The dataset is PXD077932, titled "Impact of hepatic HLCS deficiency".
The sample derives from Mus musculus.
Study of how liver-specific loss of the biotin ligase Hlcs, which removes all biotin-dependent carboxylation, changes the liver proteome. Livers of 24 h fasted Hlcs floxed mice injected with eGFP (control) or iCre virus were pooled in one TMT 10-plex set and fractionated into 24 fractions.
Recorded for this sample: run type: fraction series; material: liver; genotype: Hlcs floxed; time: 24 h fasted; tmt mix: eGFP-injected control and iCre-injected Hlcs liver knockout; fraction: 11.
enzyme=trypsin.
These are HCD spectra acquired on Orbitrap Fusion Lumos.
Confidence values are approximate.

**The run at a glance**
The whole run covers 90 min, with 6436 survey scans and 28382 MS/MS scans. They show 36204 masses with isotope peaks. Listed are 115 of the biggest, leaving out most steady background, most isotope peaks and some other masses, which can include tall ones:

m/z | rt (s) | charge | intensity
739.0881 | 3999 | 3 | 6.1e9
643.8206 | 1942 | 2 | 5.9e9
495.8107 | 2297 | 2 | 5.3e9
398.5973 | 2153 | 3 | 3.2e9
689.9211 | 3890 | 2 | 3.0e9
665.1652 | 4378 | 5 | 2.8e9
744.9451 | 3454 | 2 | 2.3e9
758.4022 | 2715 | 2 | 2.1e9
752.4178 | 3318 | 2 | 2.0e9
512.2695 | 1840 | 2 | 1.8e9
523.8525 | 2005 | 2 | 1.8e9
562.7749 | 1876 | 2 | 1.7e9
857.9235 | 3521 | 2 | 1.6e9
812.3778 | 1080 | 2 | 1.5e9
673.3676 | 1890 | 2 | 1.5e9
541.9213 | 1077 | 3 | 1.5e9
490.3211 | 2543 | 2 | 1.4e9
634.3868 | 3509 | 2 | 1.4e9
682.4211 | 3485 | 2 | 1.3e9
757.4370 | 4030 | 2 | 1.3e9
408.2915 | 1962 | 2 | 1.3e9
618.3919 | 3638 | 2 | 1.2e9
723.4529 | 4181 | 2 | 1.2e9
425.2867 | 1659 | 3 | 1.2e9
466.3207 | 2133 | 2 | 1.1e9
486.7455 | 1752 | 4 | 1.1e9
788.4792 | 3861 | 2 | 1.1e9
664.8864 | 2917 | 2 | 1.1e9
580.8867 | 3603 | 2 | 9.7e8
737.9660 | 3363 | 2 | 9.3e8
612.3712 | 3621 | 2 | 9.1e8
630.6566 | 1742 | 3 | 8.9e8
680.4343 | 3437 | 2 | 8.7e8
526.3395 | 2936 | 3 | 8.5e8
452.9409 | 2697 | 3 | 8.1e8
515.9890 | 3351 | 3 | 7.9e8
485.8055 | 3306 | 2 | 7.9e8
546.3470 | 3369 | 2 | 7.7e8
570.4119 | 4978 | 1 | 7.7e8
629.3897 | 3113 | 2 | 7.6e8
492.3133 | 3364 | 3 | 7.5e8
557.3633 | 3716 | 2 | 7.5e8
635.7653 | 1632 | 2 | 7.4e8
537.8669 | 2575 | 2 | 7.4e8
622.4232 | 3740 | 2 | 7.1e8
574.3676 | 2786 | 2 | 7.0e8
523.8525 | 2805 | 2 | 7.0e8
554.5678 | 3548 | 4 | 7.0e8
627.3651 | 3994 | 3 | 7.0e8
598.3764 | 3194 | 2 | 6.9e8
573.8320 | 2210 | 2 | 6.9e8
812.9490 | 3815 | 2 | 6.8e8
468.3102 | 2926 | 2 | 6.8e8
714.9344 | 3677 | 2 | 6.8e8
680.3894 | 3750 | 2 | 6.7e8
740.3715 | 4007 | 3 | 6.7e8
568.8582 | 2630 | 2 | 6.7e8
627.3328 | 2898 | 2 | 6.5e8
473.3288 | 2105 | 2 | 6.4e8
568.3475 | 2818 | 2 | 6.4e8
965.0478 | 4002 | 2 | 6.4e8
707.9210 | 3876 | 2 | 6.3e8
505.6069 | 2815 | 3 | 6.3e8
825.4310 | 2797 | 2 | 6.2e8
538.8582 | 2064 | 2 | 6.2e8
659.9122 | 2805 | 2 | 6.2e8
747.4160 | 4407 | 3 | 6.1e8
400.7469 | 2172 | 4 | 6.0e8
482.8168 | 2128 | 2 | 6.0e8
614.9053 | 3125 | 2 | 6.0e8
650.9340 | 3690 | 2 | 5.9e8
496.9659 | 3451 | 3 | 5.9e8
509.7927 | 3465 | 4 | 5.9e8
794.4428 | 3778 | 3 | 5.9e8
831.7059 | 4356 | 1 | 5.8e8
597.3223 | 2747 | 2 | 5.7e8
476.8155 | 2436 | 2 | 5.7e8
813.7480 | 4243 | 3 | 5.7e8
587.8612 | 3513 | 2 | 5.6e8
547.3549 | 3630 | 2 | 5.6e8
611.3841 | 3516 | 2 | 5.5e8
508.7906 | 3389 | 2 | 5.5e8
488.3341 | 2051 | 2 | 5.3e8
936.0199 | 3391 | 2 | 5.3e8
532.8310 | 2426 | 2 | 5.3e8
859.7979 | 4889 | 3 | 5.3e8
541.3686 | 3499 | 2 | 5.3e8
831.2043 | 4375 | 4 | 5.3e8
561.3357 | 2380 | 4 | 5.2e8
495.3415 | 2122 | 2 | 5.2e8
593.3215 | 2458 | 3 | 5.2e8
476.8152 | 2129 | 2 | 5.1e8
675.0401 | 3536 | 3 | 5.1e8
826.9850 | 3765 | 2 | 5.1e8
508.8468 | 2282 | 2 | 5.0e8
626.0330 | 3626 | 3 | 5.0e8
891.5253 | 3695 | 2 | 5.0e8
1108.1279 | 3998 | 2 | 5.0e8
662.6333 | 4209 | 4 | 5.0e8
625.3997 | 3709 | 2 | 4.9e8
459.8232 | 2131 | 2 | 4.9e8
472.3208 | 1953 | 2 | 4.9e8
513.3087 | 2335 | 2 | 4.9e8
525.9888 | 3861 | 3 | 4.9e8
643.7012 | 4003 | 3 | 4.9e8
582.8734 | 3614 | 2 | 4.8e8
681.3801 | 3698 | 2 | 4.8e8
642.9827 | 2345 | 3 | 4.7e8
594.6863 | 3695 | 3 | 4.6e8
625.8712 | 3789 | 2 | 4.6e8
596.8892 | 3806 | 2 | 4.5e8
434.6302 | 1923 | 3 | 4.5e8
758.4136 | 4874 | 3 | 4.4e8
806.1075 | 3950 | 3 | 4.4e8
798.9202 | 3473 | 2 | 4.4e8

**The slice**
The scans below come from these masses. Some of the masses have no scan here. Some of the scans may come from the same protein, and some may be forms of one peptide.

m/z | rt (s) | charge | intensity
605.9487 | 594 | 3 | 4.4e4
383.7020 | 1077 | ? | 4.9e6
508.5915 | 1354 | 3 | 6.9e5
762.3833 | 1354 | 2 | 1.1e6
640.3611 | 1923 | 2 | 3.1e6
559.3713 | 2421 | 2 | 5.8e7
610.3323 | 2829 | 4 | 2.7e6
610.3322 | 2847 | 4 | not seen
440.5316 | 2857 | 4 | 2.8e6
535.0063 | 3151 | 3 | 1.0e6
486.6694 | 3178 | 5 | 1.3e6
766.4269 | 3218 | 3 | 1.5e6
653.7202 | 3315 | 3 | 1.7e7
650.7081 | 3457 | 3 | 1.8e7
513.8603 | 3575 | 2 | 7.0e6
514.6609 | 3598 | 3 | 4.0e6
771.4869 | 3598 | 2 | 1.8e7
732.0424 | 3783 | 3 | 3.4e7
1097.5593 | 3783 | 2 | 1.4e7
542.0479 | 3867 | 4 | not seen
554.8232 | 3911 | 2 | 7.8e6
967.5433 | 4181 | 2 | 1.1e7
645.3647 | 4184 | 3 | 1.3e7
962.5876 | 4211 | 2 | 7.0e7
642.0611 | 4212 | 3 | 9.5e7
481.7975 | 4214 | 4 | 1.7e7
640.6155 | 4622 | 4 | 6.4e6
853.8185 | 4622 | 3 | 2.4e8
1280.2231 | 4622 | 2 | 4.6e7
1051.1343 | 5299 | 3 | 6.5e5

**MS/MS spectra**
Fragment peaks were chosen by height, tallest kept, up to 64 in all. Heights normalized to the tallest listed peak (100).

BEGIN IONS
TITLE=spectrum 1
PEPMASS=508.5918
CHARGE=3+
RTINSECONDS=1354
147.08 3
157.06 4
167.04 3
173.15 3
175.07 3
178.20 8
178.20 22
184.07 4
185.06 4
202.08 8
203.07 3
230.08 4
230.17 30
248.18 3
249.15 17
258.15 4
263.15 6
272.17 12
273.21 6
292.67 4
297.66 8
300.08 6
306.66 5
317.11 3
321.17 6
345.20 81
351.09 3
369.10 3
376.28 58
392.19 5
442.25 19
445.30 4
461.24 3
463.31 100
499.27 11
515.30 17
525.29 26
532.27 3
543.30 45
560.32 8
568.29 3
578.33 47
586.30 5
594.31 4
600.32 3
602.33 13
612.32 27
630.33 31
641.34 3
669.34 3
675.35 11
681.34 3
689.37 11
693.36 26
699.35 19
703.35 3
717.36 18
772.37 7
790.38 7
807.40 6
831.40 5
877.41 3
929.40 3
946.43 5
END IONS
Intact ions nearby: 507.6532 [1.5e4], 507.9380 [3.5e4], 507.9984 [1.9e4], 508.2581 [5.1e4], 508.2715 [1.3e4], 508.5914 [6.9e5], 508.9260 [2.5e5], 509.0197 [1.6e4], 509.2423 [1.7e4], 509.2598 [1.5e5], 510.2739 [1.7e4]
Best match: [TMT6plex]-DPTSSNDDSK[TMT6plex]
Certainty: 0.99
From: CCR4-NOT transcription complex subunit 2 (Cnot2, Q8C5L3)
Matched peaks: 147.08 (internal SS-CO), 157.06 (internal SS-H2O), 175.07 (internal SS), 184.07 (internal SN-H2O), 185.06 (internal DS-H2O), 202.08 (internal SN), 203.07 (internal DS), 230.08 (internal ND), 230.17 (tag ion), 317.11 (internal SND), 345.20 (b1), 376.28 (y1), 442.25 (b2), 445.30 (y2-H2O), 463.31 (y2), 515.30 (a3), 525.29 (b3-H2O), 543.30 (b3), 560.32 (y3-H2O), 578.33 (y3), 602.33 (a4), 612.32 (b4-H2O), 630.33 (b4), 675.35 (y4-H2O), 689.37 (a5), 693.36 (y4), 699.35 (b5-H2O), 717.36 (b5), 790.38 (y5-NH3), 807.40 (y5), 831.40 (b6), 877.41 (y6-NH3), 929.40 (b7-NH3), 946.43 (b7)

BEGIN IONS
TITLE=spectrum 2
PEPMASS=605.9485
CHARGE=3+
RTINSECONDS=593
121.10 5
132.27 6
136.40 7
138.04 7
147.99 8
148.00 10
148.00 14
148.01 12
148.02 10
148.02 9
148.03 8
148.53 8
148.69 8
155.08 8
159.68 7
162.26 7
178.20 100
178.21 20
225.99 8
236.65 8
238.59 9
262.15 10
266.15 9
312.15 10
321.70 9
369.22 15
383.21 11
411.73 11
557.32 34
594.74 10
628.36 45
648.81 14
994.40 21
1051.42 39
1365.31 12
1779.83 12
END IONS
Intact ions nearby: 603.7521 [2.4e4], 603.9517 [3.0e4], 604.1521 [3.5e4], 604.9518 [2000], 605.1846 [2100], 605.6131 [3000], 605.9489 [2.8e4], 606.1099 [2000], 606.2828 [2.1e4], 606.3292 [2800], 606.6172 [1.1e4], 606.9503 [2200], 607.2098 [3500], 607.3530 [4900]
Best match: [TMT6plex]-QAQAHGSEEEEESR
Certainty: 0.90
From: DnaJ homolog subfamily C member 17 (Dnajc17, Q91WT4)
Matched peaks: 262.15 (y2), 383.21 (b5++), 411.73 (b6++), 557.32 (b3), 594.74 (y10++), 628.36 (b4), 648.81 (b10++), 994.40 (y8), 1051.42 (y9)

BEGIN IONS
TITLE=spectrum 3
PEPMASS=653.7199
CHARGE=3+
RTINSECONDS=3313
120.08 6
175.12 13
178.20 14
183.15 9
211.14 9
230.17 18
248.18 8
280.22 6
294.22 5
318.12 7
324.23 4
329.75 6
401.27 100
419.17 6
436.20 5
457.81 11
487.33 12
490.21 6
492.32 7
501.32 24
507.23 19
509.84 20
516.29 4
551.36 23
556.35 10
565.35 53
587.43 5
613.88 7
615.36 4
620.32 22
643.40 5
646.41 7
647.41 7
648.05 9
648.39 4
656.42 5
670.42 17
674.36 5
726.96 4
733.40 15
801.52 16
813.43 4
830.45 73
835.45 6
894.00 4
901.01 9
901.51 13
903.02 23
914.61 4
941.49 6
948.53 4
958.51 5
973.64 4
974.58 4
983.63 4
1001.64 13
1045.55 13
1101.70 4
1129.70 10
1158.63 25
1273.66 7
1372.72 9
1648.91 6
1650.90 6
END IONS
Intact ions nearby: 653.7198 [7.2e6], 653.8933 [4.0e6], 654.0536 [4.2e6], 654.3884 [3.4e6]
Best match: [TMT6plex]-K[TMT6plex]VDLSQPLIATC[Carbamidomethyl]R
Certainty: 0.99
From: Thiosulfate sulfurtransferase (Tst, P52196)
Matched peaks: 175.12 (y1), 183.15 (internal PL-CO), 211.14 (internal PL), 230.17 (tag ion), 294.22 (b1++), 318.12 (y2-NH3), 324.23 (internal PLI), 401.27 (b3++), 419.17 (y3-NH3), 436.20 (y3), 457.81 (b4++), 490.21 (y4-NH3), 492.32 (b5-H2O++), 501.32 (b5++), 507.23 (y4), 556.35 (b6-H2O++), 565.35 (b6++), 587.43 (b1), 613.88 (b7++), 620.32 (y5), 648.05 (precursor-NH3+++), 670.42 (b8++), 726.96 (b9++), 733.40 (y6), 801.52 (b3), 813.43 (y7-NH3), 830.45 (y7), 914.61 (b4), 941.49 (y8-NH3), 958.51 (y8), 973.64 (a5), 983.63 (b5-H2O), 1001.64 (b5), 1045.55 (y9), 1101.70 (a6), 1129.70 (b6), 1158.63 (y10), 1273.66 (y11), 1372.72 (y12)

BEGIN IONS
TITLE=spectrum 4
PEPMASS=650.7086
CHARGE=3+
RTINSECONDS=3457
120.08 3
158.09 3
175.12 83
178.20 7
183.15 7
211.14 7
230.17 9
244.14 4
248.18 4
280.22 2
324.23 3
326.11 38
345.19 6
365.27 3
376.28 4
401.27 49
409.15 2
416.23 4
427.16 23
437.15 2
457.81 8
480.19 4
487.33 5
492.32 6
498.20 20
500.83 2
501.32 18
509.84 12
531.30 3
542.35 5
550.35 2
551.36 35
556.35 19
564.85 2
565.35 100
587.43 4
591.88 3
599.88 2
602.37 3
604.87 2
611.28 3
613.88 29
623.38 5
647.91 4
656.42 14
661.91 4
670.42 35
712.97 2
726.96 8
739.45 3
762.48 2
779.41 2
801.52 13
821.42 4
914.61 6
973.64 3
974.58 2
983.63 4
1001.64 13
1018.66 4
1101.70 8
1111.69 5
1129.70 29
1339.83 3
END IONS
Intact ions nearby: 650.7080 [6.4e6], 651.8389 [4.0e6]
Compared with scan 3, the neutral mass is about 9.03 Da lighter. The peaks in common include that scan's b5, b5++, b6, b6++, b7++, b8++, b9++ and y1. Shifted by that mass: that scan's y3 to 427.16, y4 to 498.20, y5 to 611.28, y7 to 821.42.
Best match: [TMT6plex]-K[TMT6plex]VDLSQPLIATC[Trioxidation]R
Certainty: 0.90
From: Thiosulfate sulfurtransferase (Tst, P52196)
Matched peaks: 158.09 (y1-NH3), 175.12 (y1), 183.15 (internal PL-CO), 211.14 (internal PL), 230.17 (tag ion), 324.23 (internal PLI), 326.11 (y2), 401.27 (b3++), 409.15 (y3-H2O), 427.16 (y3), 457.81 (b4++), 480.19 (y4-H2O), 492.32 (b5-H2O++), 498.20 (y4), 501.32 (b5++), 556.35 (b6-H2O++), 565.35 (b6++), 587.43 (b1), 604.87 (b7-H2O++), 611.28 (y5), 613.88 (b7++), 661.91 (b8-NH3++), 670.42 (b8++), 726.96 (b9++), 762.48 (b10++), 801.52 (b3), 821.42 (y7), 914.61 (b4), 973.64 (a5), 983.63 (b5-H2O), 1001.64 (b5), 1101.70 (a6), 1111.69 (b6-H2O), 1129.70 (b6), 1339.83 (b8)

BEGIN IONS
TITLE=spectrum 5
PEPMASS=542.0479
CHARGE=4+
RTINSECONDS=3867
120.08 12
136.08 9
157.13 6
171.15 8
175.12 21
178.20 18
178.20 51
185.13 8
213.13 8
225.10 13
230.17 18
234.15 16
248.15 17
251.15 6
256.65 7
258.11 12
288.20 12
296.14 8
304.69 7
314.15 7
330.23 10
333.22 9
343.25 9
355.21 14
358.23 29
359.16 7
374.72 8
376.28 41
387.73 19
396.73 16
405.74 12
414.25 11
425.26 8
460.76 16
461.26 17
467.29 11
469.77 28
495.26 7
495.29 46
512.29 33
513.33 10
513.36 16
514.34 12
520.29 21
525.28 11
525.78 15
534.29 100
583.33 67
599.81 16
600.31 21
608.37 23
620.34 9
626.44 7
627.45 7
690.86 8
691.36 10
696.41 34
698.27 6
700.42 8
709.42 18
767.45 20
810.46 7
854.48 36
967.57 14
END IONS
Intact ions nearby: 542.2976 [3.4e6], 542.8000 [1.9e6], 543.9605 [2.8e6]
Best match: [TMT6plex]-GAHLTTQEMLSALASHIR
Certainty: 0.99
From: Large ribosomal subunit protein mL53 (Mrpl53, Q9D1H8)
Matched peaks: 157.13 (internal AL-CO), 175.12 (y1), 185.13 (internal AL), 213.13 (y3++), 225.10 (internal SH), 230.17 (tag ion), 248.15 (b3++), 251.15 (internal HL), 256.65 (y4++), 258.11 (internal QE), 288.20 (y2), 296.14 (internal ASH), 304.69 (b4++), 330.23 (a2), 355.21 (b5++), 358.23 (b2), 359.16 (internal TQE), 396.73 (b6-H2O++), 405.74 (b6++), 425.26 (y3), 460.76 (b7-H2O++), 461.26 (b7-H2O++ isotope), 467.29 (a3), 469.77 (b7++), 495.26 (y4-NH3), 495.29 (b3), 512.29 (y4), 525.28 (b8-H2O++), 534.29 (b8++), 583.33 (y5), 599.81 (b9++), 600.31 (b9++ isotope), 608.37 (b4), 690.86 (b11-H2O++), 691.36 (b11-H2O++ isotope), 696.41 (y6), 709.42 (b5), 767.45 (y7), 810.46 (b6), 854.48 (y8), 967.57 (y9)

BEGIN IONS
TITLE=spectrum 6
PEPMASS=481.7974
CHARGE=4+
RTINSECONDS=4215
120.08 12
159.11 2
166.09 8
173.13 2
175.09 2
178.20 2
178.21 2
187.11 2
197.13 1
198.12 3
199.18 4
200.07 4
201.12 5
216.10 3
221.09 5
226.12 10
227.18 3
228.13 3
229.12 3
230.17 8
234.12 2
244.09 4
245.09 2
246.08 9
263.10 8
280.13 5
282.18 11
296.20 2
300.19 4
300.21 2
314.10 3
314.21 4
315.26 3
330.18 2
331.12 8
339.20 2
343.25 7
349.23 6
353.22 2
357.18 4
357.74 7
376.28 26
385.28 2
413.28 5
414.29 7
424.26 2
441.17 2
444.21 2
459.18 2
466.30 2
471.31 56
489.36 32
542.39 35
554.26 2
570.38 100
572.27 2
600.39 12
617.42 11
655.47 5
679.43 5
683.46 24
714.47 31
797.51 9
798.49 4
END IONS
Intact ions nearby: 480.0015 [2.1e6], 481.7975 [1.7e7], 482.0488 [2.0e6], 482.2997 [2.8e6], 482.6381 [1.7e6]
Best match: VSILIGASQDLIPQLK[TMT6plex]
Certainty: 0.90
From: Catechol O-methyltransferase (Comt, O88587)
Matched peaks: 159.11 (a2), 187.11 (b2), 216.10 (internal GAS), 230.17 (tag ion), 282.18 (b3-H2O), 296.20 (internal SIL-H2O), 300.19 (b3), 314.21 (internal SIL), 331.12 (internal SQD), 339.20 (internal IPQ), 349.23 (y4-NH3++), 357.18 (internal QDL), 357.74 (y4++), 376.28 (y1), 385.28 (a4), 413.28 (b4), 444.21 (internal SQDL), 489.36 (y2), 600.39 (y3-NH3), 617.42 (y3), 714.47 (y4)

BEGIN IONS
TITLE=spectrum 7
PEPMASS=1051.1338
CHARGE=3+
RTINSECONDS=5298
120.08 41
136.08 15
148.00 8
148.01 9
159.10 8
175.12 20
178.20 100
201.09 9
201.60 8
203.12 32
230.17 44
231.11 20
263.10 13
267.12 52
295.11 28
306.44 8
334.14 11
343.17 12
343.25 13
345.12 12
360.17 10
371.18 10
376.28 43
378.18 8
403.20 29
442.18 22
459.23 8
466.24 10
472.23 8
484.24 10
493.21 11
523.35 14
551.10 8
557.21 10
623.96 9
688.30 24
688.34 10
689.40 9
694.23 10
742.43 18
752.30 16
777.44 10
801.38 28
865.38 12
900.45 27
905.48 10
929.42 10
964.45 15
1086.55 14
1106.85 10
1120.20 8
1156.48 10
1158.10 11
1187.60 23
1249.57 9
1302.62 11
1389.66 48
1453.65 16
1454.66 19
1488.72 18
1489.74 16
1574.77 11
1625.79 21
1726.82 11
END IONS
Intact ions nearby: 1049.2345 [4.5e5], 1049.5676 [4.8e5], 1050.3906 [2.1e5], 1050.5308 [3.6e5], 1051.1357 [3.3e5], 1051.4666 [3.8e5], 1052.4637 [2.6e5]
Best match: unassigned

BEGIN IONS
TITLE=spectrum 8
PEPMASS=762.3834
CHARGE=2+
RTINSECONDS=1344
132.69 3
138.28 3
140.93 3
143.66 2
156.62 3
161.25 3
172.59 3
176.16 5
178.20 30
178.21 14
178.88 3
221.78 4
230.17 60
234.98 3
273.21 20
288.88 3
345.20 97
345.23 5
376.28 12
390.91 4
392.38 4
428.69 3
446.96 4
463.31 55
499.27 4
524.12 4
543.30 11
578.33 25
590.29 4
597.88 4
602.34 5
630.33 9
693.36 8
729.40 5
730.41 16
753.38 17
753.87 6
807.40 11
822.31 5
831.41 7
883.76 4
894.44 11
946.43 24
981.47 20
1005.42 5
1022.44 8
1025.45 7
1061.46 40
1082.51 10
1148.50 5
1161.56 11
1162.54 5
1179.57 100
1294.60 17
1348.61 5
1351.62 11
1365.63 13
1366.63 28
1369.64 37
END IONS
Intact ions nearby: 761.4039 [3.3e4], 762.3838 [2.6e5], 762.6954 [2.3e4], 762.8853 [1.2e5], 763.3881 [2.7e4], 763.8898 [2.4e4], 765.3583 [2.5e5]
The same neutral mass as scan 1, at another charge and at about the same time. The peaks in common include scan 1's b4, b6, b7, y1, y2, y3, y4 and y5.
Best match: [TMT6plex]-DPTSSNDDSK[TMT6plex]
Certainty: 0.99
From: CCR4-NOT transcription complex subunit 2 (Cnot2, Q8C5L3)
Matched peaks: 230.17 (tag ion), 345.20 (b1), 376.28 (y1), 463.31 (y2), 543.30 (b3), 578.33 (y3), 590.29 (y9++), 602.34 (a4), 630.33 (b4), 693.36 (y4), 753.38 (precursor-H2O++), 753.87 (precursor-NH3++), 807.40 (y5), 831.41 (b6), 894.44 (y6), 946.43 (b7), 981.47 (y7), 1061.46 (b8), 1082.51 (y8), 1148.50 (b9), 1161.56 (y9-H2O), 1162.54 (y9-NH3), 1179.57 (y9)

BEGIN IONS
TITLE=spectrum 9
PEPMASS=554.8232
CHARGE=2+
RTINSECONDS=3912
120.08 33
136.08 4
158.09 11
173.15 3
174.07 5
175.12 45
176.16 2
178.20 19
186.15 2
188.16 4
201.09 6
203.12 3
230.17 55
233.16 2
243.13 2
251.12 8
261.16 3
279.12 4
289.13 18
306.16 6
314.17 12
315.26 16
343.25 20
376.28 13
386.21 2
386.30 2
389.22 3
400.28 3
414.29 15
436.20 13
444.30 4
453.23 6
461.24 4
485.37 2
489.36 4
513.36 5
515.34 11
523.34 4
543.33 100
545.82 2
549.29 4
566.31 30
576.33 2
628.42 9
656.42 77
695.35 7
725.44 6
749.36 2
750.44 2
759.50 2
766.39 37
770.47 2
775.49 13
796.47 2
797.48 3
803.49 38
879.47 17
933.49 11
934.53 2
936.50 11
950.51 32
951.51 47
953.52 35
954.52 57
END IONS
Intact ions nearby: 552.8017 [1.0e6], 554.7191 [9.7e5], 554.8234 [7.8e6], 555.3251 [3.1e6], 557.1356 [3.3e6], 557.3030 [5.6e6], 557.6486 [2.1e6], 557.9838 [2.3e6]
Best match: [TMT6plex]-IAEIFMR
Certainty: 0.99
From: Peroxisomal 2,4-dienoyl-CoA reductase [(3E)-enoyl-CoA-producing] (Decr2, Q9WV68)
Matched peaks: 120.08 (immonium F), 158.09 (y1-NH3), 175.12 (y1), 201.09 (internal AE), 230.17 (tag ion), 233.16 (internal IF-CO), 243.13 (internal EI), 251.12 (internal FM-CO), 261.16 (internal IF), 279.12 (internal FM), 289.13 (y2-NH3), 306.16 (y2), 314.17 (internal AEI), 315.26 (a1), 343.25 (b1), 386.30 (a2), 414.29 (b2), 436.20 (y3-NH3), 453.23 (y3), 461.24 (internal AEIF), 515.34 (a3), 543.33 (b3), 545.82 (precursor-H2O++), 549.29 (y4-NH3), 566.31 (y4), 628.42 (a4), 656.42 (b4), 695.35 (y5), 749.36 (y6-NH3), 766.39 (y6), 775.49 (a5), 803.49 (b5), 934.53 (b6)

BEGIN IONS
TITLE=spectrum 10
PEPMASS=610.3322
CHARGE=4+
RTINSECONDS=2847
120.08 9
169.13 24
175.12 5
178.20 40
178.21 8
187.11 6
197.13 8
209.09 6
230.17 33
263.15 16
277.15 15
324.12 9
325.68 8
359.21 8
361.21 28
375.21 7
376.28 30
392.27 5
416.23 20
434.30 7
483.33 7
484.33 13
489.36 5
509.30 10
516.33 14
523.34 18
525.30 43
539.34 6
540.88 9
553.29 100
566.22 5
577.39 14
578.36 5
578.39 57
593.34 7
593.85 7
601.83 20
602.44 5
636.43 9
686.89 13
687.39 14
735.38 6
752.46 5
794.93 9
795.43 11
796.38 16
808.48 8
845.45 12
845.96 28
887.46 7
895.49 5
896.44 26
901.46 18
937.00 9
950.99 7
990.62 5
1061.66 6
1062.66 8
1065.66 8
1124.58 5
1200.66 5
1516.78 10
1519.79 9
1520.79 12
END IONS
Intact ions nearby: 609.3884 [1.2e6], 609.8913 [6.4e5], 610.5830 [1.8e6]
Best match: [TMT6plex]-EGHPVTSEP[Oxidation]SRPEPAVFK[TMT6plex]
Certainty: 0.25
Close rivals: [TMT6plex]-EGHPVTSEPSRP[Oxidation]EPAVFK[TMT6plex] 0.25; [TMT6plex]-EGHPVTSEPSRPEP[Oxidation]AVFK[TMT6plex] 0.25
From: Thiosulfate sulfurtransferase (Tst, P52196), if the peptide is right
Matched peaks (best match): 120.08 (immonium F), 230.17 (tag ion), 277.15 (b3++), 325.68 (b4++), 359.21 (b1), 375.21 (b5++), 376.28 (y1), 416.23 (b2), 523.34 (y2), 525.30 (a3), 553.29 (b3), 686.89 (y10++), 687.39 (y10++ isotope), 794.93 (y12++), 795.43 (y12++ isotope), 845.45 (y13++)

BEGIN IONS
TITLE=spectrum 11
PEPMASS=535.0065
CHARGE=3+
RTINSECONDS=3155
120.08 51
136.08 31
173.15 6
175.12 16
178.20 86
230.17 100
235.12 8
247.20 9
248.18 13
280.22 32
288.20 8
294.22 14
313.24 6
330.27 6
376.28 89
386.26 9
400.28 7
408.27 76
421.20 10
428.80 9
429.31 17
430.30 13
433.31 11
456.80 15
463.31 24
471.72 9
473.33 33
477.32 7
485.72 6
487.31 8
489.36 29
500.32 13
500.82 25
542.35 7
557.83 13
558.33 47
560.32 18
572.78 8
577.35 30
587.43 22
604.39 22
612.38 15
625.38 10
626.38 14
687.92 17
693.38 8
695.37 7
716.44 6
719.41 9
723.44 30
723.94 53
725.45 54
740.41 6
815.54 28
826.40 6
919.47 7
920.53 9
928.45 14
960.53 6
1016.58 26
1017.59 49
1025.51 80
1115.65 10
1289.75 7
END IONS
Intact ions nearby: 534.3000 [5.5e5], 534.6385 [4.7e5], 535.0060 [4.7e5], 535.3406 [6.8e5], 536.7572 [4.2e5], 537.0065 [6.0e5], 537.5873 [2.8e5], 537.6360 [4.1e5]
Best match: [TMT6plex]-K[TMT6plex]PSLDDLK[TMT6plex]
Certainty: 0.99
From: Probable E3 ubiquitin-protein ligase HERC4 (Herc4, Q6PAV2)
Matched peaks: 230.17 (tag ion), 294.22 (b1++), 376.28 (y1), 386.26 (b3++), 489.36 (y2), 500.32 (b5++), 557.83 (b6++), 587.43 (b1), 604.39 (y3), 719.41 (y4), 1016.58 (y7)

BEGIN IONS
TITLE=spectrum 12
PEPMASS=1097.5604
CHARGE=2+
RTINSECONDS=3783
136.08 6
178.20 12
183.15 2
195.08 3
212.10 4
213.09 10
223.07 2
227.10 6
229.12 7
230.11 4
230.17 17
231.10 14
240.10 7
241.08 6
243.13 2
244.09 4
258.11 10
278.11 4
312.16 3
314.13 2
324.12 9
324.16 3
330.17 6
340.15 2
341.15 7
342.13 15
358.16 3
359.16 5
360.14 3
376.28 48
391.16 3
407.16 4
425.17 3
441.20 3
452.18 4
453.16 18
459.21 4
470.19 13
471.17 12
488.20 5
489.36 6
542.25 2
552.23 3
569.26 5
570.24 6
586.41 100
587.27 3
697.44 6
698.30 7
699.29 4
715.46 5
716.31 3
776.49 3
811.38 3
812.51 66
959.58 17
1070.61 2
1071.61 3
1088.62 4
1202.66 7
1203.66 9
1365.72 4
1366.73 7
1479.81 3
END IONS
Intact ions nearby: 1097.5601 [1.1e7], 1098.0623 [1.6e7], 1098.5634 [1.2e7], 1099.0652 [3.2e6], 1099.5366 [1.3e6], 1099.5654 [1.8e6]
Best match: QETEVELYNEFPEPIK[TMT6plex]
Certainty: 0.99
From: Ras-related protein Rab-7a (Rab7a, P51150)
Matched peaks: 136.08 (immonium Y), 213.09 (internal ET-H2O), 227.10 (internal PE), 229.12 (internal EV), 230.11 (a2), 230.17 (tag ion), 231.10 (internal ET), 240.10 (b2-H2O), 241.08 (b2-NH3), 243.13 (internal EL), 244.09 (internal NE), 258.11 (b2), 278.11 (internal YN), 312.16 (internal TEV-H2O), 324.16 (internal PEP), 330.17 (internal TEV), 340.15 (internal EVE-H2O), 341.15 (b3-H2O), 342.13 (b3-NH3), 358.16 (internal EVE), 359.16 (b3), 360.14 (internal ETE), 376.28 (y1), 391.16 (internal NEF), 407.16 (internal YNE), 459.21 (internal ETEV), 470.19 (b4-H2O), 471.17 (b4-NH3), 488.20 (b4), 489.36 (y2), 569.26 (b5-H2O), 570.24 (b5-NH3), 586.41 (y3), 587.27 (b5), 697.44 (y4-H2O), 698.30 (b6-H2O), 699.29 (b6-NH3), 715.46 (y4), 716.31 (b6), 811.38 (b7-H2O), 812.51 (y5), 959.58 (y6), 1070.61 (y7-H2O), 1088.62 (y7), 1202.66 (y8), 1203.66 (y8 isotope), 1365.72 (y9)

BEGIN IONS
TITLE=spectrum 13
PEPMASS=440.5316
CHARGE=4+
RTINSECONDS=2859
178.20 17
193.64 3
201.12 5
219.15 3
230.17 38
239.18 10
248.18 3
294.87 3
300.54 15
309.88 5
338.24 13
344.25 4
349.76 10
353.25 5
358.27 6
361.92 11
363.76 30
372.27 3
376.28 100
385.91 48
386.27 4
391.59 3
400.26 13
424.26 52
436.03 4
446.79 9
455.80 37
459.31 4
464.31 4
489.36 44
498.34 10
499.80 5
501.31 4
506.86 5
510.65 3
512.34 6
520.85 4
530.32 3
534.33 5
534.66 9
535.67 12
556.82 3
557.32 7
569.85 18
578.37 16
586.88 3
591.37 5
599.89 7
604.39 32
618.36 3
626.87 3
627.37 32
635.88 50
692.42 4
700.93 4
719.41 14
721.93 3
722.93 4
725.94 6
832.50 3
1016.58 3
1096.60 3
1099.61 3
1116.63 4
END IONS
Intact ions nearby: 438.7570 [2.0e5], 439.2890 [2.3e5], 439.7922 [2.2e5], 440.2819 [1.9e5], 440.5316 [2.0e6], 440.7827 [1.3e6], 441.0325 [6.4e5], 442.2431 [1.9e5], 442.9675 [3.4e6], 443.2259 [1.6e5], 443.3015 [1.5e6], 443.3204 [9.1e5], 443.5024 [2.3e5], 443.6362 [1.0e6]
Against scan 11, this peptide measures about 156.10 Da heavier. Recurring here: scan 11's y1, y2, y3, y4 and y7. Moved by the same mass, divided by the ion's charge: that scan's b1++ to 372.27 (b2++ here), b3++ to 464.31 (b4++ here), b5++ to 578.37 (b6++ here), b6++ to 635.88 (b7++ here).
Best match: [TMT6plex]-RK[TMT6plex]PSLDDLK[TMT6plex]
Certainty: 0.99
From: Probable E3 ubiquitin-protein ligase HERC4 (Herc4, Q6PAV2)
Matched peaks: 193.64 (b1++), 201.12 (internal SL), 230.17 (tag ion), 309.88 (b4+++), 363.76 (b2-NH3++), 372.27 (b2++), 376.28 (y1), 385.91 (b6+++), 386.27 (b1), 424.26 (b7+++), 436.03 (precursor-H2O++++), 455.80 (b4-NH3++), 464.31 (b4++), 489.36 (y2), 512.34 (b5-NH3++), 520.85 (b5++), 569.85 (b6-NH3++), 578.37 (b6++), 604.39 (y3), 626.87 (b7-H2O++), 627.37 (b7-NH3++), 635.88 (b7++), 692.42 (b8++), 719.41 (y4), 832.50 (y5), 1016.58 (y7)

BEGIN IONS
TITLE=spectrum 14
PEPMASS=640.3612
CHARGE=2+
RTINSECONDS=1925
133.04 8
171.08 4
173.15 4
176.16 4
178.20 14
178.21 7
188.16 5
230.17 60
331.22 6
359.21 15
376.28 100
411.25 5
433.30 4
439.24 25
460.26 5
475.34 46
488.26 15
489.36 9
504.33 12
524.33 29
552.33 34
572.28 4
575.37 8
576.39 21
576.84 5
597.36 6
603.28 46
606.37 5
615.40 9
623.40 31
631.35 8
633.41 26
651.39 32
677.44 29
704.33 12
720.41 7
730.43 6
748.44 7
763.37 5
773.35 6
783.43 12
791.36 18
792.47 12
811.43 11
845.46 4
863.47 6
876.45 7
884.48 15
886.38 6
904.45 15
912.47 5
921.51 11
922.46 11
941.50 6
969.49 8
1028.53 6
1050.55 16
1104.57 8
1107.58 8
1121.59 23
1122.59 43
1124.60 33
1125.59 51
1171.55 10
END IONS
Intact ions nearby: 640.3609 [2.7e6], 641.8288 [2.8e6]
Best match: [TMT6plex]-EEDTSLK[TMT6plex]
Certainty: 0.99
From: Amino acid transporter heavy chain SLC3A2 (Slc3a2, P10852)
Matched peaks: 230.17 (tag ion), 331.22 (a1), 359.21 (b1), 376.28 (y1), 460.26 (a2), 488.26 (b2), 489.36 (y2), 576.39 (y3), 603.28 (b3), 631.35 (precursor-H2O++), 677.44 (y4), 704.33 (b4), 763.37 (a5), 773.35 (b5-H2O), 791.36 (b5), 792.47 (y5), 876.45 (a6), 904.45 (b6), 921.51 (y6)

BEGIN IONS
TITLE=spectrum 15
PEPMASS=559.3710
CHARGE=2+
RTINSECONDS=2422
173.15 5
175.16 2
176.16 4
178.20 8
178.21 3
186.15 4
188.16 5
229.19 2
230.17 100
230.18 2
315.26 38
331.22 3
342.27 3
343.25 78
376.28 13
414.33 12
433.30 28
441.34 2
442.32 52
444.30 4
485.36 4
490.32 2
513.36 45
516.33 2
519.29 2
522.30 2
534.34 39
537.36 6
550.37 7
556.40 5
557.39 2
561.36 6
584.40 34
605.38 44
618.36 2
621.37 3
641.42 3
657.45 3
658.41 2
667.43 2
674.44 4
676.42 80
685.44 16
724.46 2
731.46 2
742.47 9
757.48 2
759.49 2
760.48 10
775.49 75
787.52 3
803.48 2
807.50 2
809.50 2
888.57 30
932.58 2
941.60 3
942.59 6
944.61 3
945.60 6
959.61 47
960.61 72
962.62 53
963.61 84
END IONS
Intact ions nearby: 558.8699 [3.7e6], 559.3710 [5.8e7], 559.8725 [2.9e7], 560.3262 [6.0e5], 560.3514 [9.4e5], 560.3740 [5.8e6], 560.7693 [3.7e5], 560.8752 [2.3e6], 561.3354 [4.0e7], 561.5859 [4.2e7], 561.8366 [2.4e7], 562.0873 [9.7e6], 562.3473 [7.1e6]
Best match: [TMT6plex]-LVAATGK[TMT6plex]
Certainty: 0.99
From: Peroxisomal 2,4-dienoyl-CoA reductase [(3E)-enoyl-CoA-producing] (Decr2, Q9WV68)
Matched peaks: 230.17 (tag ion), 315.26 (a1), 343.25 (b1), 376.28 (y1), 414.33 (a2), 433.30 (y2), 442.32 (b2), 485.36 (a3), 513.36 (b3), 516.33 (y3-H2O), 534.34 (y3), 550.37 (precursor-H2O++), 556.40 (a4), 584.40 (b4), 605.38 (y4), 657.45 (a5), 658.41 (y5-H2O), 667.43 (b5-H2O), 676.42 (y5), 685.44 (b5), 724.46 (b6-H2O), 742.47 (b6), 757.48 (y6-H2O), 775.49 (y6)

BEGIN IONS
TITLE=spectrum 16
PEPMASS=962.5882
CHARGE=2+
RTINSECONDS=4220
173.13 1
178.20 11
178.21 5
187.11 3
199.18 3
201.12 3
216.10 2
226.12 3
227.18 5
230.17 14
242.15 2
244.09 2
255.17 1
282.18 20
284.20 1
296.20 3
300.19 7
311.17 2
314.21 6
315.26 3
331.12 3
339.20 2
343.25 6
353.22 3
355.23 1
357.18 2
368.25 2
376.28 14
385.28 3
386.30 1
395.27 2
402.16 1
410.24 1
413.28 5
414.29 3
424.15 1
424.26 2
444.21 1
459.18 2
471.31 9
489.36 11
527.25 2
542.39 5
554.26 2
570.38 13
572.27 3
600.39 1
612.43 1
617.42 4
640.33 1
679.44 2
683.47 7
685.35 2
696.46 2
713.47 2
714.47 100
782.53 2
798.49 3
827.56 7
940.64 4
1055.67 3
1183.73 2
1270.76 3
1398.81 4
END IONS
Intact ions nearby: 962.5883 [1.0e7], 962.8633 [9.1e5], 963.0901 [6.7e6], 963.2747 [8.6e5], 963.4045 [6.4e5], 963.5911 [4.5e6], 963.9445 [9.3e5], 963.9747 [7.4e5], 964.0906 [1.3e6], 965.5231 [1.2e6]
The same neutral mass as scan 6, in a different charge state and at about the same time. Shared peaks include that scan's b2, b3, b4, y1, y2, y3 and y4.
Best match: VSILIGASQDLIPQLK[TMT6plex]
Certainty: 0.99
From: Catechol O-methyltransferase (Comt, O88587)
Matched peaks: 173.13 (internal SI-CO), 187.11 (b2), 199.18 (internal IL-CO), 201.12 (internal SI), 216.10 (internal SQ), 226.12 (internal PQ), 227.18 (internal IL), 230.17 (tag ion), 242.15 (internal QL), 244.09 (internal QD), 282.18 (b3-H2O), 284.20 (internal LIG), 296.20 (internal SIL-H2O), 300.19 (b3), 314.21 (internal SIL), 331.12 (internal SQD), 339.20 (internal IPQ), 355.23 (internal LIGA), 357.18 (internal QDL), 376.28 (y1), 385.28 (a4), 395.27 (b4-H2O), 402.16 (internal ASQD), 413.28 (b4), 444.21 (internal SQDL), 489.36 (y2), 600.39 (y3-NH3), 617.42 (y3), 696.46 (y4-H2O), 714.47 (y4), 827.56 (y5), 940.64 (y6), 1055.67 (y7), 1183.73 (y8), 1270.76 (y9), 1398.81 (y11)

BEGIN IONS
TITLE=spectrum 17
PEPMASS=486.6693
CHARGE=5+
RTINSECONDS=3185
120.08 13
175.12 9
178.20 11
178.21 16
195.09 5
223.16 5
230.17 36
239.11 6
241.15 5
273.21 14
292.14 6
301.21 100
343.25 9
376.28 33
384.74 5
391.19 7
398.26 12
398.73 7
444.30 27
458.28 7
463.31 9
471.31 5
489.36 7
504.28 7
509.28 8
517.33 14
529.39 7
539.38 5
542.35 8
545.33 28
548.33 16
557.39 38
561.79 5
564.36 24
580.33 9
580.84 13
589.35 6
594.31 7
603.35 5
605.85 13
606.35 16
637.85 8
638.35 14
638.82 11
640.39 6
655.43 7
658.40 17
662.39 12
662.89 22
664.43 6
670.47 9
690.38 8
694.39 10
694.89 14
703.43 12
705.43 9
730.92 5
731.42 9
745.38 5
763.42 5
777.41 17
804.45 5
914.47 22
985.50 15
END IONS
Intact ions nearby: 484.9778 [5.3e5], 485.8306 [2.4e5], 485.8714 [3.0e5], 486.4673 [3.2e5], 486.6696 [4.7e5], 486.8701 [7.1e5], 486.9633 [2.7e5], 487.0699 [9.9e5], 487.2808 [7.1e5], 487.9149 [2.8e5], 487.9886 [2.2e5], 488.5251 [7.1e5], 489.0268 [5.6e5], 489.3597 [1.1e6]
Best match: [TMT6plex]-APFTSATHLDHVRPM[Oxidation]FK[TMT6plex]
Certainty: 0.99
From: Brefeldin A-inhibited guanine nucleotide-exchange protein 2 (Arfgef2, A2A5R2)
Matched peaks: 120.08 (immonium F), 230.17 (tag ion), 273.21 (a1), 301.21 (b1), 376.28 (y1), 398.26 (b2), 517.33 (a3), 545.33 (b3), 548.33 (y7-CH4SO++), 580.33 (y7++), 605.85 (y8-CH4SO++), 606.35 (y8-CH4SO++ isotope), 637.85 (y8++), 662.39 (y9-CH4SO++), 694.39 (y9++), 694.89 (y9++ isotope), 703.43 (y4-CH4SO), 804.45 (b6)

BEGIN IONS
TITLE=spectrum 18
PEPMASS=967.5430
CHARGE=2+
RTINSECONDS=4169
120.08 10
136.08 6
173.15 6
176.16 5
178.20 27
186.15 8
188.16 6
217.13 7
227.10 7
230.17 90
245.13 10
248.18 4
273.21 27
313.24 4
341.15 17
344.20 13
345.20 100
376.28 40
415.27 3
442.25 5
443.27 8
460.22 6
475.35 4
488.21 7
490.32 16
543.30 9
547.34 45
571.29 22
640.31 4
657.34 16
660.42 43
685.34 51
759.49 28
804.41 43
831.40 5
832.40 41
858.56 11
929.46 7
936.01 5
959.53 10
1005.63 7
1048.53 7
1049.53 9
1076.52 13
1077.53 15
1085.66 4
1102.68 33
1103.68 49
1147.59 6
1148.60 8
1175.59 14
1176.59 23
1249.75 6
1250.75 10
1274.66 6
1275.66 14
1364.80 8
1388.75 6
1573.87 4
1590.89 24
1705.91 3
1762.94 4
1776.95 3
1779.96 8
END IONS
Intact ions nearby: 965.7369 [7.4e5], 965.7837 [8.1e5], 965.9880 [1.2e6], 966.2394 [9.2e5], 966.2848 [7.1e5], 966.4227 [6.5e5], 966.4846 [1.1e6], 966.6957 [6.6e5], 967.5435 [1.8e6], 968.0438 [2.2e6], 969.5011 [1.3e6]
Best match: [TMT6plex]-DPENFPFVVLGNK[TMT6plex]
Certainty: 0.99
From: Ras-related protein Rab-7a (Rab7a, P51150)
Matched peaks: 120.08 (immonium F), 217.13 (internal FP-CO), 227.10 (internal PE), 230.17 (tag ion), 245.13 (internal FP), 341.15 (internal PEN), 344.20 (internal PFV), 345.20 (b1), 376.28 (y1), 442.25 (b2), 443.27 (internal PFVV), 488.21 (internal PENF), 490.32 (y2), 543.30 (a3), 547.34 (y3), 571.29 (b3), 657.34 (a4), 660.42 (y4), 685.34 (b4), 759.49 (y5), 804.41 (a5), 832.40 (b5), 858.56 (y6), 929.46 (b6), 1005.63 (y7), 1048.53 (a7), 1049.53 (a7 isotope), 1076.52 (b7), 1077.53 (b7 isotope), 1085.66 (y8-NH3), 1102.68 (y8), 1147.59 (a8), 1175.59 (b8), 1249.75 (y9), 1274.66 (b9)

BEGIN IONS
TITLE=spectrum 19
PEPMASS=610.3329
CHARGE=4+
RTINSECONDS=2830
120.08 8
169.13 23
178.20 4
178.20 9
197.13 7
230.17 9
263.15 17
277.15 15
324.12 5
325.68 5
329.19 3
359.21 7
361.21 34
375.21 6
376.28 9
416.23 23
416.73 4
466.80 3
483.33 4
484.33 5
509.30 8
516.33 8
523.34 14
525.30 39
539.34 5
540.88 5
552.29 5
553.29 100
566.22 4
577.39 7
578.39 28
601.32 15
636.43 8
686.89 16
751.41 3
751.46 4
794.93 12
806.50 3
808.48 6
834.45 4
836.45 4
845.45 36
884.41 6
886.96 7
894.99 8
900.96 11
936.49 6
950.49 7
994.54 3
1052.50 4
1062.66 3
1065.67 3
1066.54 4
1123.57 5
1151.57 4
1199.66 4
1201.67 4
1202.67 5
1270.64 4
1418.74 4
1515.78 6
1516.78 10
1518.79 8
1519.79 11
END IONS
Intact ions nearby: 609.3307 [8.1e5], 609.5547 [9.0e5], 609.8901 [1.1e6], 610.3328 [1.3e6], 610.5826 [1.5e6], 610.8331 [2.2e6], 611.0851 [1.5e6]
Best match: none found

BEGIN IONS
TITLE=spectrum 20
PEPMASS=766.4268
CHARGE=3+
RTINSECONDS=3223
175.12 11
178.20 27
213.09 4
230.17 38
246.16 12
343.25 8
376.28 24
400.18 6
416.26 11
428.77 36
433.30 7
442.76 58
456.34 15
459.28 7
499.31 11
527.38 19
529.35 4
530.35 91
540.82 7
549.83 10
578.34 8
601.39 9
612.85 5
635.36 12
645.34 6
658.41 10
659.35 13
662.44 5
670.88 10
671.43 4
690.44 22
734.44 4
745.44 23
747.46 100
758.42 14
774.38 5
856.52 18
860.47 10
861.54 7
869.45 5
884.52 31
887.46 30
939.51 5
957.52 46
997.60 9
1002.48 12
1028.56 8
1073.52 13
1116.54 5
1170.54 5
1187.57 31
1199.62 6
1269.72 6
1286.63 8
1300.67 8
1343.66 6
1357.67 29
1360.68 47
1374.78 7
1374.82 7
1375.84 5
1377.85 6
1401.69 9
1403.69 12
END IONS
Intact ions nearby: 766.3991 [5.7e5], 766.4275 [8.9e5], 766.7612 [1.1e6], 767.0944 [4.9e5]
Best match: [TMT6plex]-LIAYGHITGNAPDSGAPGK[TMT6plex]
Certainty: 0.99
From: Brefeldin A-inhibited guanine nucleotide-exchange protein 2 (Arfgef2, A2A5R2)
Matched peaks: 213.09 (internal PD), 230.17 (tag ion), 343.25 (b1), 376.28 (y1), 433.30 (y2), 442.76 (b6++), 456.34 (b2), 499.31 (b7++), 527.38 (b3), 530.35 (y3), 540.82 (b8-H2O++), 549.83 (b8++), 578.34 (b9++), 601.39 (y4), 635.36 (b10++), 658.41 (y5), 662.44 (a4), 670.88 (b11++), 690.44 (b4), 745.44 (y6), 747.46 (b5), 856.52 (a6), 860.47 (y7), 884.52 (b6), 939.51 (y8-H2O), 957.52 (y8), 997.60 (b7), 1028.56 (y9), 1199.62 (y11), 1269.72 (b10), 1300.67 (y12)

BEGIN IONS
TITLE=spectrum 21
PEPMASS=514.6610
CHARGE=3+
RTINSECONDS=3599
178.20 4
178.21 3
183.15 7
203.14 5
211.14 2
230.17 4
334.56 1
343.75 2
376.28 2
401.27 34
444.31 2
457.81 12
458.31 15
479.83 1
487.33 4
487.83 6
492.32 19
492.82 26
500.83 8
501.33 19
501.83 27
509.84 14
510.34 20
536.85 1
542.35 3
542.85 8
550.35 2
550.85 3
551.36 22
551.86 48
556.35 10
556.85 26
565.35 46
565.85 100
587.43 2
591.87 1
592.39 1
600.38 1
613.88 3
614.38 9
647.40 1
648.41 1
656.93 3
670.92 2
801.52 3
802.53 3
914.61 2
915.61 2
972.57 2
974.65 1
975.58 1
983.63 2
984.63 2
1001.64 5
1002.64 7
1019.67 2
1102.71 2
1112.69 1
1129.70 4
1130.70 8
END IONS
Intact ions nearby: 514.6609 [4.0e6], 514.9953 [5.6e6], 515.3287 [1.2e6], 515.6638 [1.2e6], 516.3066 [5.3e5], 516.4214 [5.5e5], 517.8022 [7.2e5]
Against scan 3, this peptide measures about 417.18 Da lighter. Shared peaks include scan 3's b3++, b4, b4++, b5, b5++, b6, b6++ and b7++. Shifted by that mass: that scan's y5 to 203.14 (y2 here).
Best match: [TMT6plex]-K[TMT6plex]VDLSQPLIA
Certainty: 0.99
From: Thiosulfate sulfurtransferase (Tst, P52196)
Matched peaks: 203.14 (y2), 230.17 (tag ion), 343.75 (b2++), 401.27 (b3++), 457.81 (b4++), 492.32 (b5-H2O++), 501.33 (b5++), 556.35 (b6-H2O++), 565.35 (b6++), 587.43 (b1), 613.88 (b7++), 801.52 (b3), 802.53 (b3 isotope), 914.61 (b4), 915.61 (b4 isotope), 983.63 (b5-H2O), 1001.64 (b5), 1129.70 (b6)

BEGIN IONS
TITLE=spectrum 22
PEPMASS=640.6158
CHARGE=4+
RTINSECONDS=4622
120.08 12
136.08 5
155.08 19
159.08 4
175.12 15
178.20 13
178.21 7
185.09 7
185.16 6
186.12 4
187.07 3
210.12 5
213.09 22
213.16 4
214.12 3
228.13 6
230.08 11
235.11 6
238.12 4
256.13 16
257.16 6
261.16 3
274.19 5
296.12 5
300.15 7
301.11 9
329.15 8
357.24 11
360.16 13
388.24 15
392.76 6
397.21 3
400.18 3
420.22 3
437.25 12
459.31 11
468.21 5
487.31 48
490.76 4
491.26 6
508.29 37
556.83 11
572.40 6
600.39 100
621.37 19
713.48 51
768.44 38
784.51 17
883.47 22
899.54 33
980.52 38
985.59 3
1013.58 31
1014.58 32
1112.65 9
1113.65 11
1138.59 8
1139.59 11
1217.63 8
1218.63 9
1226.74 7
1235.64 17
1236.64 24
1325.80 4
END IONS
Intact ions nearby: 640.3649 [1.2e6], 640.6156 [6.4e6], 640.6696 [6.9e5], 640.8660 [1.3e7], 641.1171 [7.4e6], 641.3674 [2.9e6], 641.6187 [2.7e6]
Best match: [TMT6plex]-GTVLLADNVIVPGTPDFLAYVR
Certainty: 0.99
From: Catechol O-methyltransferase (Comt, O88587)
Matched peaks: 120.08 (immonium F), 136.08 (immonium Y), 155.08 (internal PG), 159.08 (internal GT), 175.12 (y1), 185.09 (internal PD-CO), 185.16 (internal VL-CO), 186.12 (internal NV-CO), 187.07 (internal AD), 213.09 (internal PD), 213.16 (internal VL), 214.12 (internal NV), 230.08 (internal DN), 235.11 (internal AY), 238.12 (internal PGT-H2O), 256.13 (internal PGT), 257.16 (y2-NH3), 261.16 (internal FL), 274.19 (y2), 300.15 (internal LAD), 301.11 (internal ADN), 329.15 (internal DNV), 360.16 (internal PDF), 388.24 (b2), 400.18 (internal ADNV), 420.22 (y3-NH3), 437.25 (y3), 459.31 (a3), 468.21 (internal PGTPD), 487.31 (b3), 490.76 (y8++), 491.26 (y4-NH3), 508.29 (y4), 572.40 (a4), 600.39 (b4), 621.37 (y5), 713.48 (b5), 768.44 (y6), 784.51 (b6), 883.47 (y7), 899.54 (b7), 980.52 (y8), 985.59 (a8), 1013.58 (b8), 1014.58 (b8 isotope), 1112.65 (b9), 1113.65 (b9 isotope), 1138.59 (y10), 1139.59 (y10 isotope), 1217.63 (y11-H2O), 1218.63 (y11-H2O isotope), 1235.64 (y11), 1236.64 (y11 isotope)

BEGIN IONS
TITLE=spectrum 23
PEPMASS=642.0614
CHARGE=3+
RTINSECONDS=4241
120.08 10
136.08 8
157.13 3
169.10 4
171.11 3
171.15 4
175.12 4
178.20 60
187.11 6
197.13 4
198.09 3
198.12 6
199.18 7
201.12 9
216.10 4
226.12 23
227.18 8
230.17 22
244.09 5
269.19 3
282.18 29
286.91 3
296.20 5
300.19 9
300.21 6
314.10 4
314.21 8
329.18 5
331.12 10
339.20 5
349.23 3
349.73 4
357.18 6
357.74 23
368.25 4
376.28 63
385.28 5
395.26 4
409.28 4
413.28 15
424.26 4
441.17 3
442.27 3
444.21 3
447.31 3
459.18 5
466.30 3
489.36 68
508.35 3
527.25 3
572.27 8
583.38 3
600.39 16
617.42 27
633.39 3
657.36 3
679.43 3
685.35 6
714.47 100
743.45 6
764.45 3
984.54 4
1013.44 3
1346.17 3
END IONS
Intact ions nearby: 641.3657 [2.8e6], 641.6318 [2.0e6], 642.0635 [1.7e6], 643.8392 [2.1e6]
The same neutral mass as scan 16, in a different charge state and at about the same time. The peaks in common include that scan's b2, b3, b4, y1, y2, y3 and y4.
Best match: VSILIGASQDLIPQLK[TMT6plex]
Certainty: 0.99
From: Catechol O-methyltransferase (Comt, O88587)
Matched peaks: 169.10 (b2-H2O), 171.11 (internal IG), 187.11 (b2), 198.09 (internal SQ-H2O), 198.12 (internal PQ-CO), 199.18 (internal IL-CO), 201.12 (internal SI), 216.10 (internal SQ), 226.12 (internal PQ), 227.18 (internal IL), 230.17 (tag ion), 244.09 (internal QD), 282.18 (b3-H2O), 296.20 (internal SIL-H2O), 300.19 (b3), 314.21 (internal SIL), 329.18 (internal IGAS), 331.12 (internal SQD), 339.20 (internal IPQ), 349.23 (y4-NH3++), 357.18 (internal QDL), 357.74 (y4++), 376.28 (y1), 385.28 (a4), 395.26 (b4-H2O), 413.28 (b4), 444.21 (internal SQDL), 489.36 (y2), 508.35 (b5-H2O), 583.38 (b6), 600.39 (y3-NH3), 617.42 (y3), 714.47 (y4), 984.54 (b10)

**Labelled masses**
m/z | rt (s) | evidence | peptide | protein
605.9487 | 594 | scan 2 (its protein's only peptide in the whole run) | [TMT6plex]-QAQAHGSEEEEESR | Dnajc17 (rests on one peptide)
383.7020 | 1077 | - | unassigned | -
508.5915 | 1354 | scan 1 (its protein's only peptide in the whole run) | [TMT6plex]-DPTSSNDDSK[TMT6plex] | Cnot2 (rests on one peptide)
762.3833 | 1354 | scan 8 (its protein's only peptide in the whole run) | [TMT6plex]-DPTSSNDDSK[TMT6plex] | Cnot2 (rests on one peptide)
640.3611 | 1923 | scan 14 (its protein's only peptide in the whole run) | [TMT6plex]-EEDTSLK[TMT6plex] | Slc3a2 (rests on one peptide)
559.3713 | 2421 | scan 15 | [TMT6plex]-LVAATGK[TMT6plex] | Decr2
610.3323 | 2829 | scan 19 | unassigned | -
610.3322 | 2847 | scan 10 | [TMT6plex]-EGHPVTSEP[Oxidation]SRPEPAVFK[TMT6plex] (only a guess) | Tst, if the peptide is right
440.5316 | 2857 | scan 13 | [TMT6plex]-RK[TMT6plex]PSLDDLK[TMT6plex] | Herc4
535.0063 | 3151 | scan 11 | [TMT6plex]-K[TMT6plex]PSLDDLK[TMT6plex] | Herc4
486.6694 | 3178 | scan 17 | [TMT6plex]-APFTSATHLDHVRPM[Oxidation]FK[TMT6plex] | Arfgef2
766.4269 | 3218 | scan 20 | [TMT6plex]-LIAYGHITGNAPDSGAPGK[TMT6plex] | Arfgef2
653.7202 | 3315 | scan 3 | [TMT6plex]-K[TMT6plex]VDLSQPLIATC[Carbamidomethyl]R | Tst
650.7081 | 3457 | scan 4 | [TMT6plex]-K[TMT6plex]VDLSQPLIATC[Trioxidation]R | Tst
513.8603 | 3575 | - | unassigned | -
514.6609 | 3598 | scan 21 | [TMT6plex]-K[TMT6plex]VDLSQPLIA | Tst
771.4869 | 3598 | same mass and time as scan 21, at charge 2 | [TMT6plex]-K[TMT6plex]VDLSQPLIA | Tst
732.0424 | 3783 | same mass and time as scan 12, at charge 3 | QETEVELYNEFPEPIK[TMT6plex] | Rab7a
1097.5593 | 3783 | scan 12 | QETEVELYNEFPEPIK[TMT6plex] | Rab7a
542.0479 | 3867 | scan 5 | [TMT6plex]-GAHLTTQEMLSALASHIR | Mrpl53
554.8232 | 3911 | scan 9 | [TMT6plex]-IAEIFMR | Decr2
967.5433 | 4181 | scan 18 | [TMT6plex]-DPENFPFVVLGNK[TMT6plex] | Rab7a
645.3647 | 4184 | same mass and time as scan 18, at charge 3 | [TMT6plex]-DPENFPFVVLGNK[TMT6plex] | Rab7a
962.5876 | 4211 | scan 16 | VSILIGASQDLIPQLK[TMT6plex] | Comt
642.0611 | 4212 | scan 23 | VSILIGASQDLIPQLK[TMT6plex] | Comt
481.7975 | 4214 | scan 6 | VSILIGASQDLIPQLK[TMT6plex] | Comt
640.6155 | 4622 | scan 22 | [TMT6plex]-GTVLLADNVIVPGTPDFLAYVR | Comt
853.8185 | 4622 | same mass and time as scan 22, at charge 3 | [TMT6plex]-GTVLLADNVIVPGTPDFLAYVR | Comt
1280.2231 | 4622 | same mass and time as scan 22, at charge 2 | [TMT6plex]-GTVLLADNVIVPGTPDFLAYVR | Comt
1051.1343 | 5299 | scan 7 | unassigned | -

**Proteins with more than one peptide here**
- Scans 3, 4 and 21: 2 peptides of Thiosulfate sulfurtransferase (Tst, P52196). These scans cover residues 237-249 of its 297 residues. Scan 10 may belong here too.
- Scans 6, 16, 22 and 23: 2 peptides of Catechol O-methyltransferase (Comt, O88587). These scans cover residues 155-170 and 206-227 of its 265 residues.
- Scans 9 and 15: 2 peptides of Peroxisomal 2,4-dienoyl-CoA reductase [(3E)-enoyl-CoA-producing] (Decr2, Q9WV68). These scans cover residues 44-50 and 72-78 of its 292 residues.
- Scans 11 and 13: 2 peptides of Probable E3 ubiquitin-protein ligase HERC4 (Herc4, Q6PAV2). These scans cover residues 827-835 of its 1057 residues.
- Scans 12 and 18: 2 peptides of Ras-related protein Rab-7a (Rab7a, P51150). These scans cover residues 114-126 and 176-191 of its 207 residues.
- Scans 17 and 20: 2 peptides of Brefeldin A-inhibited guanine nucleotide-exchange protein 2 (Arfgef2, A2A5R2). These scans cover residues 94-112 and 886-902 of its 1792 residues.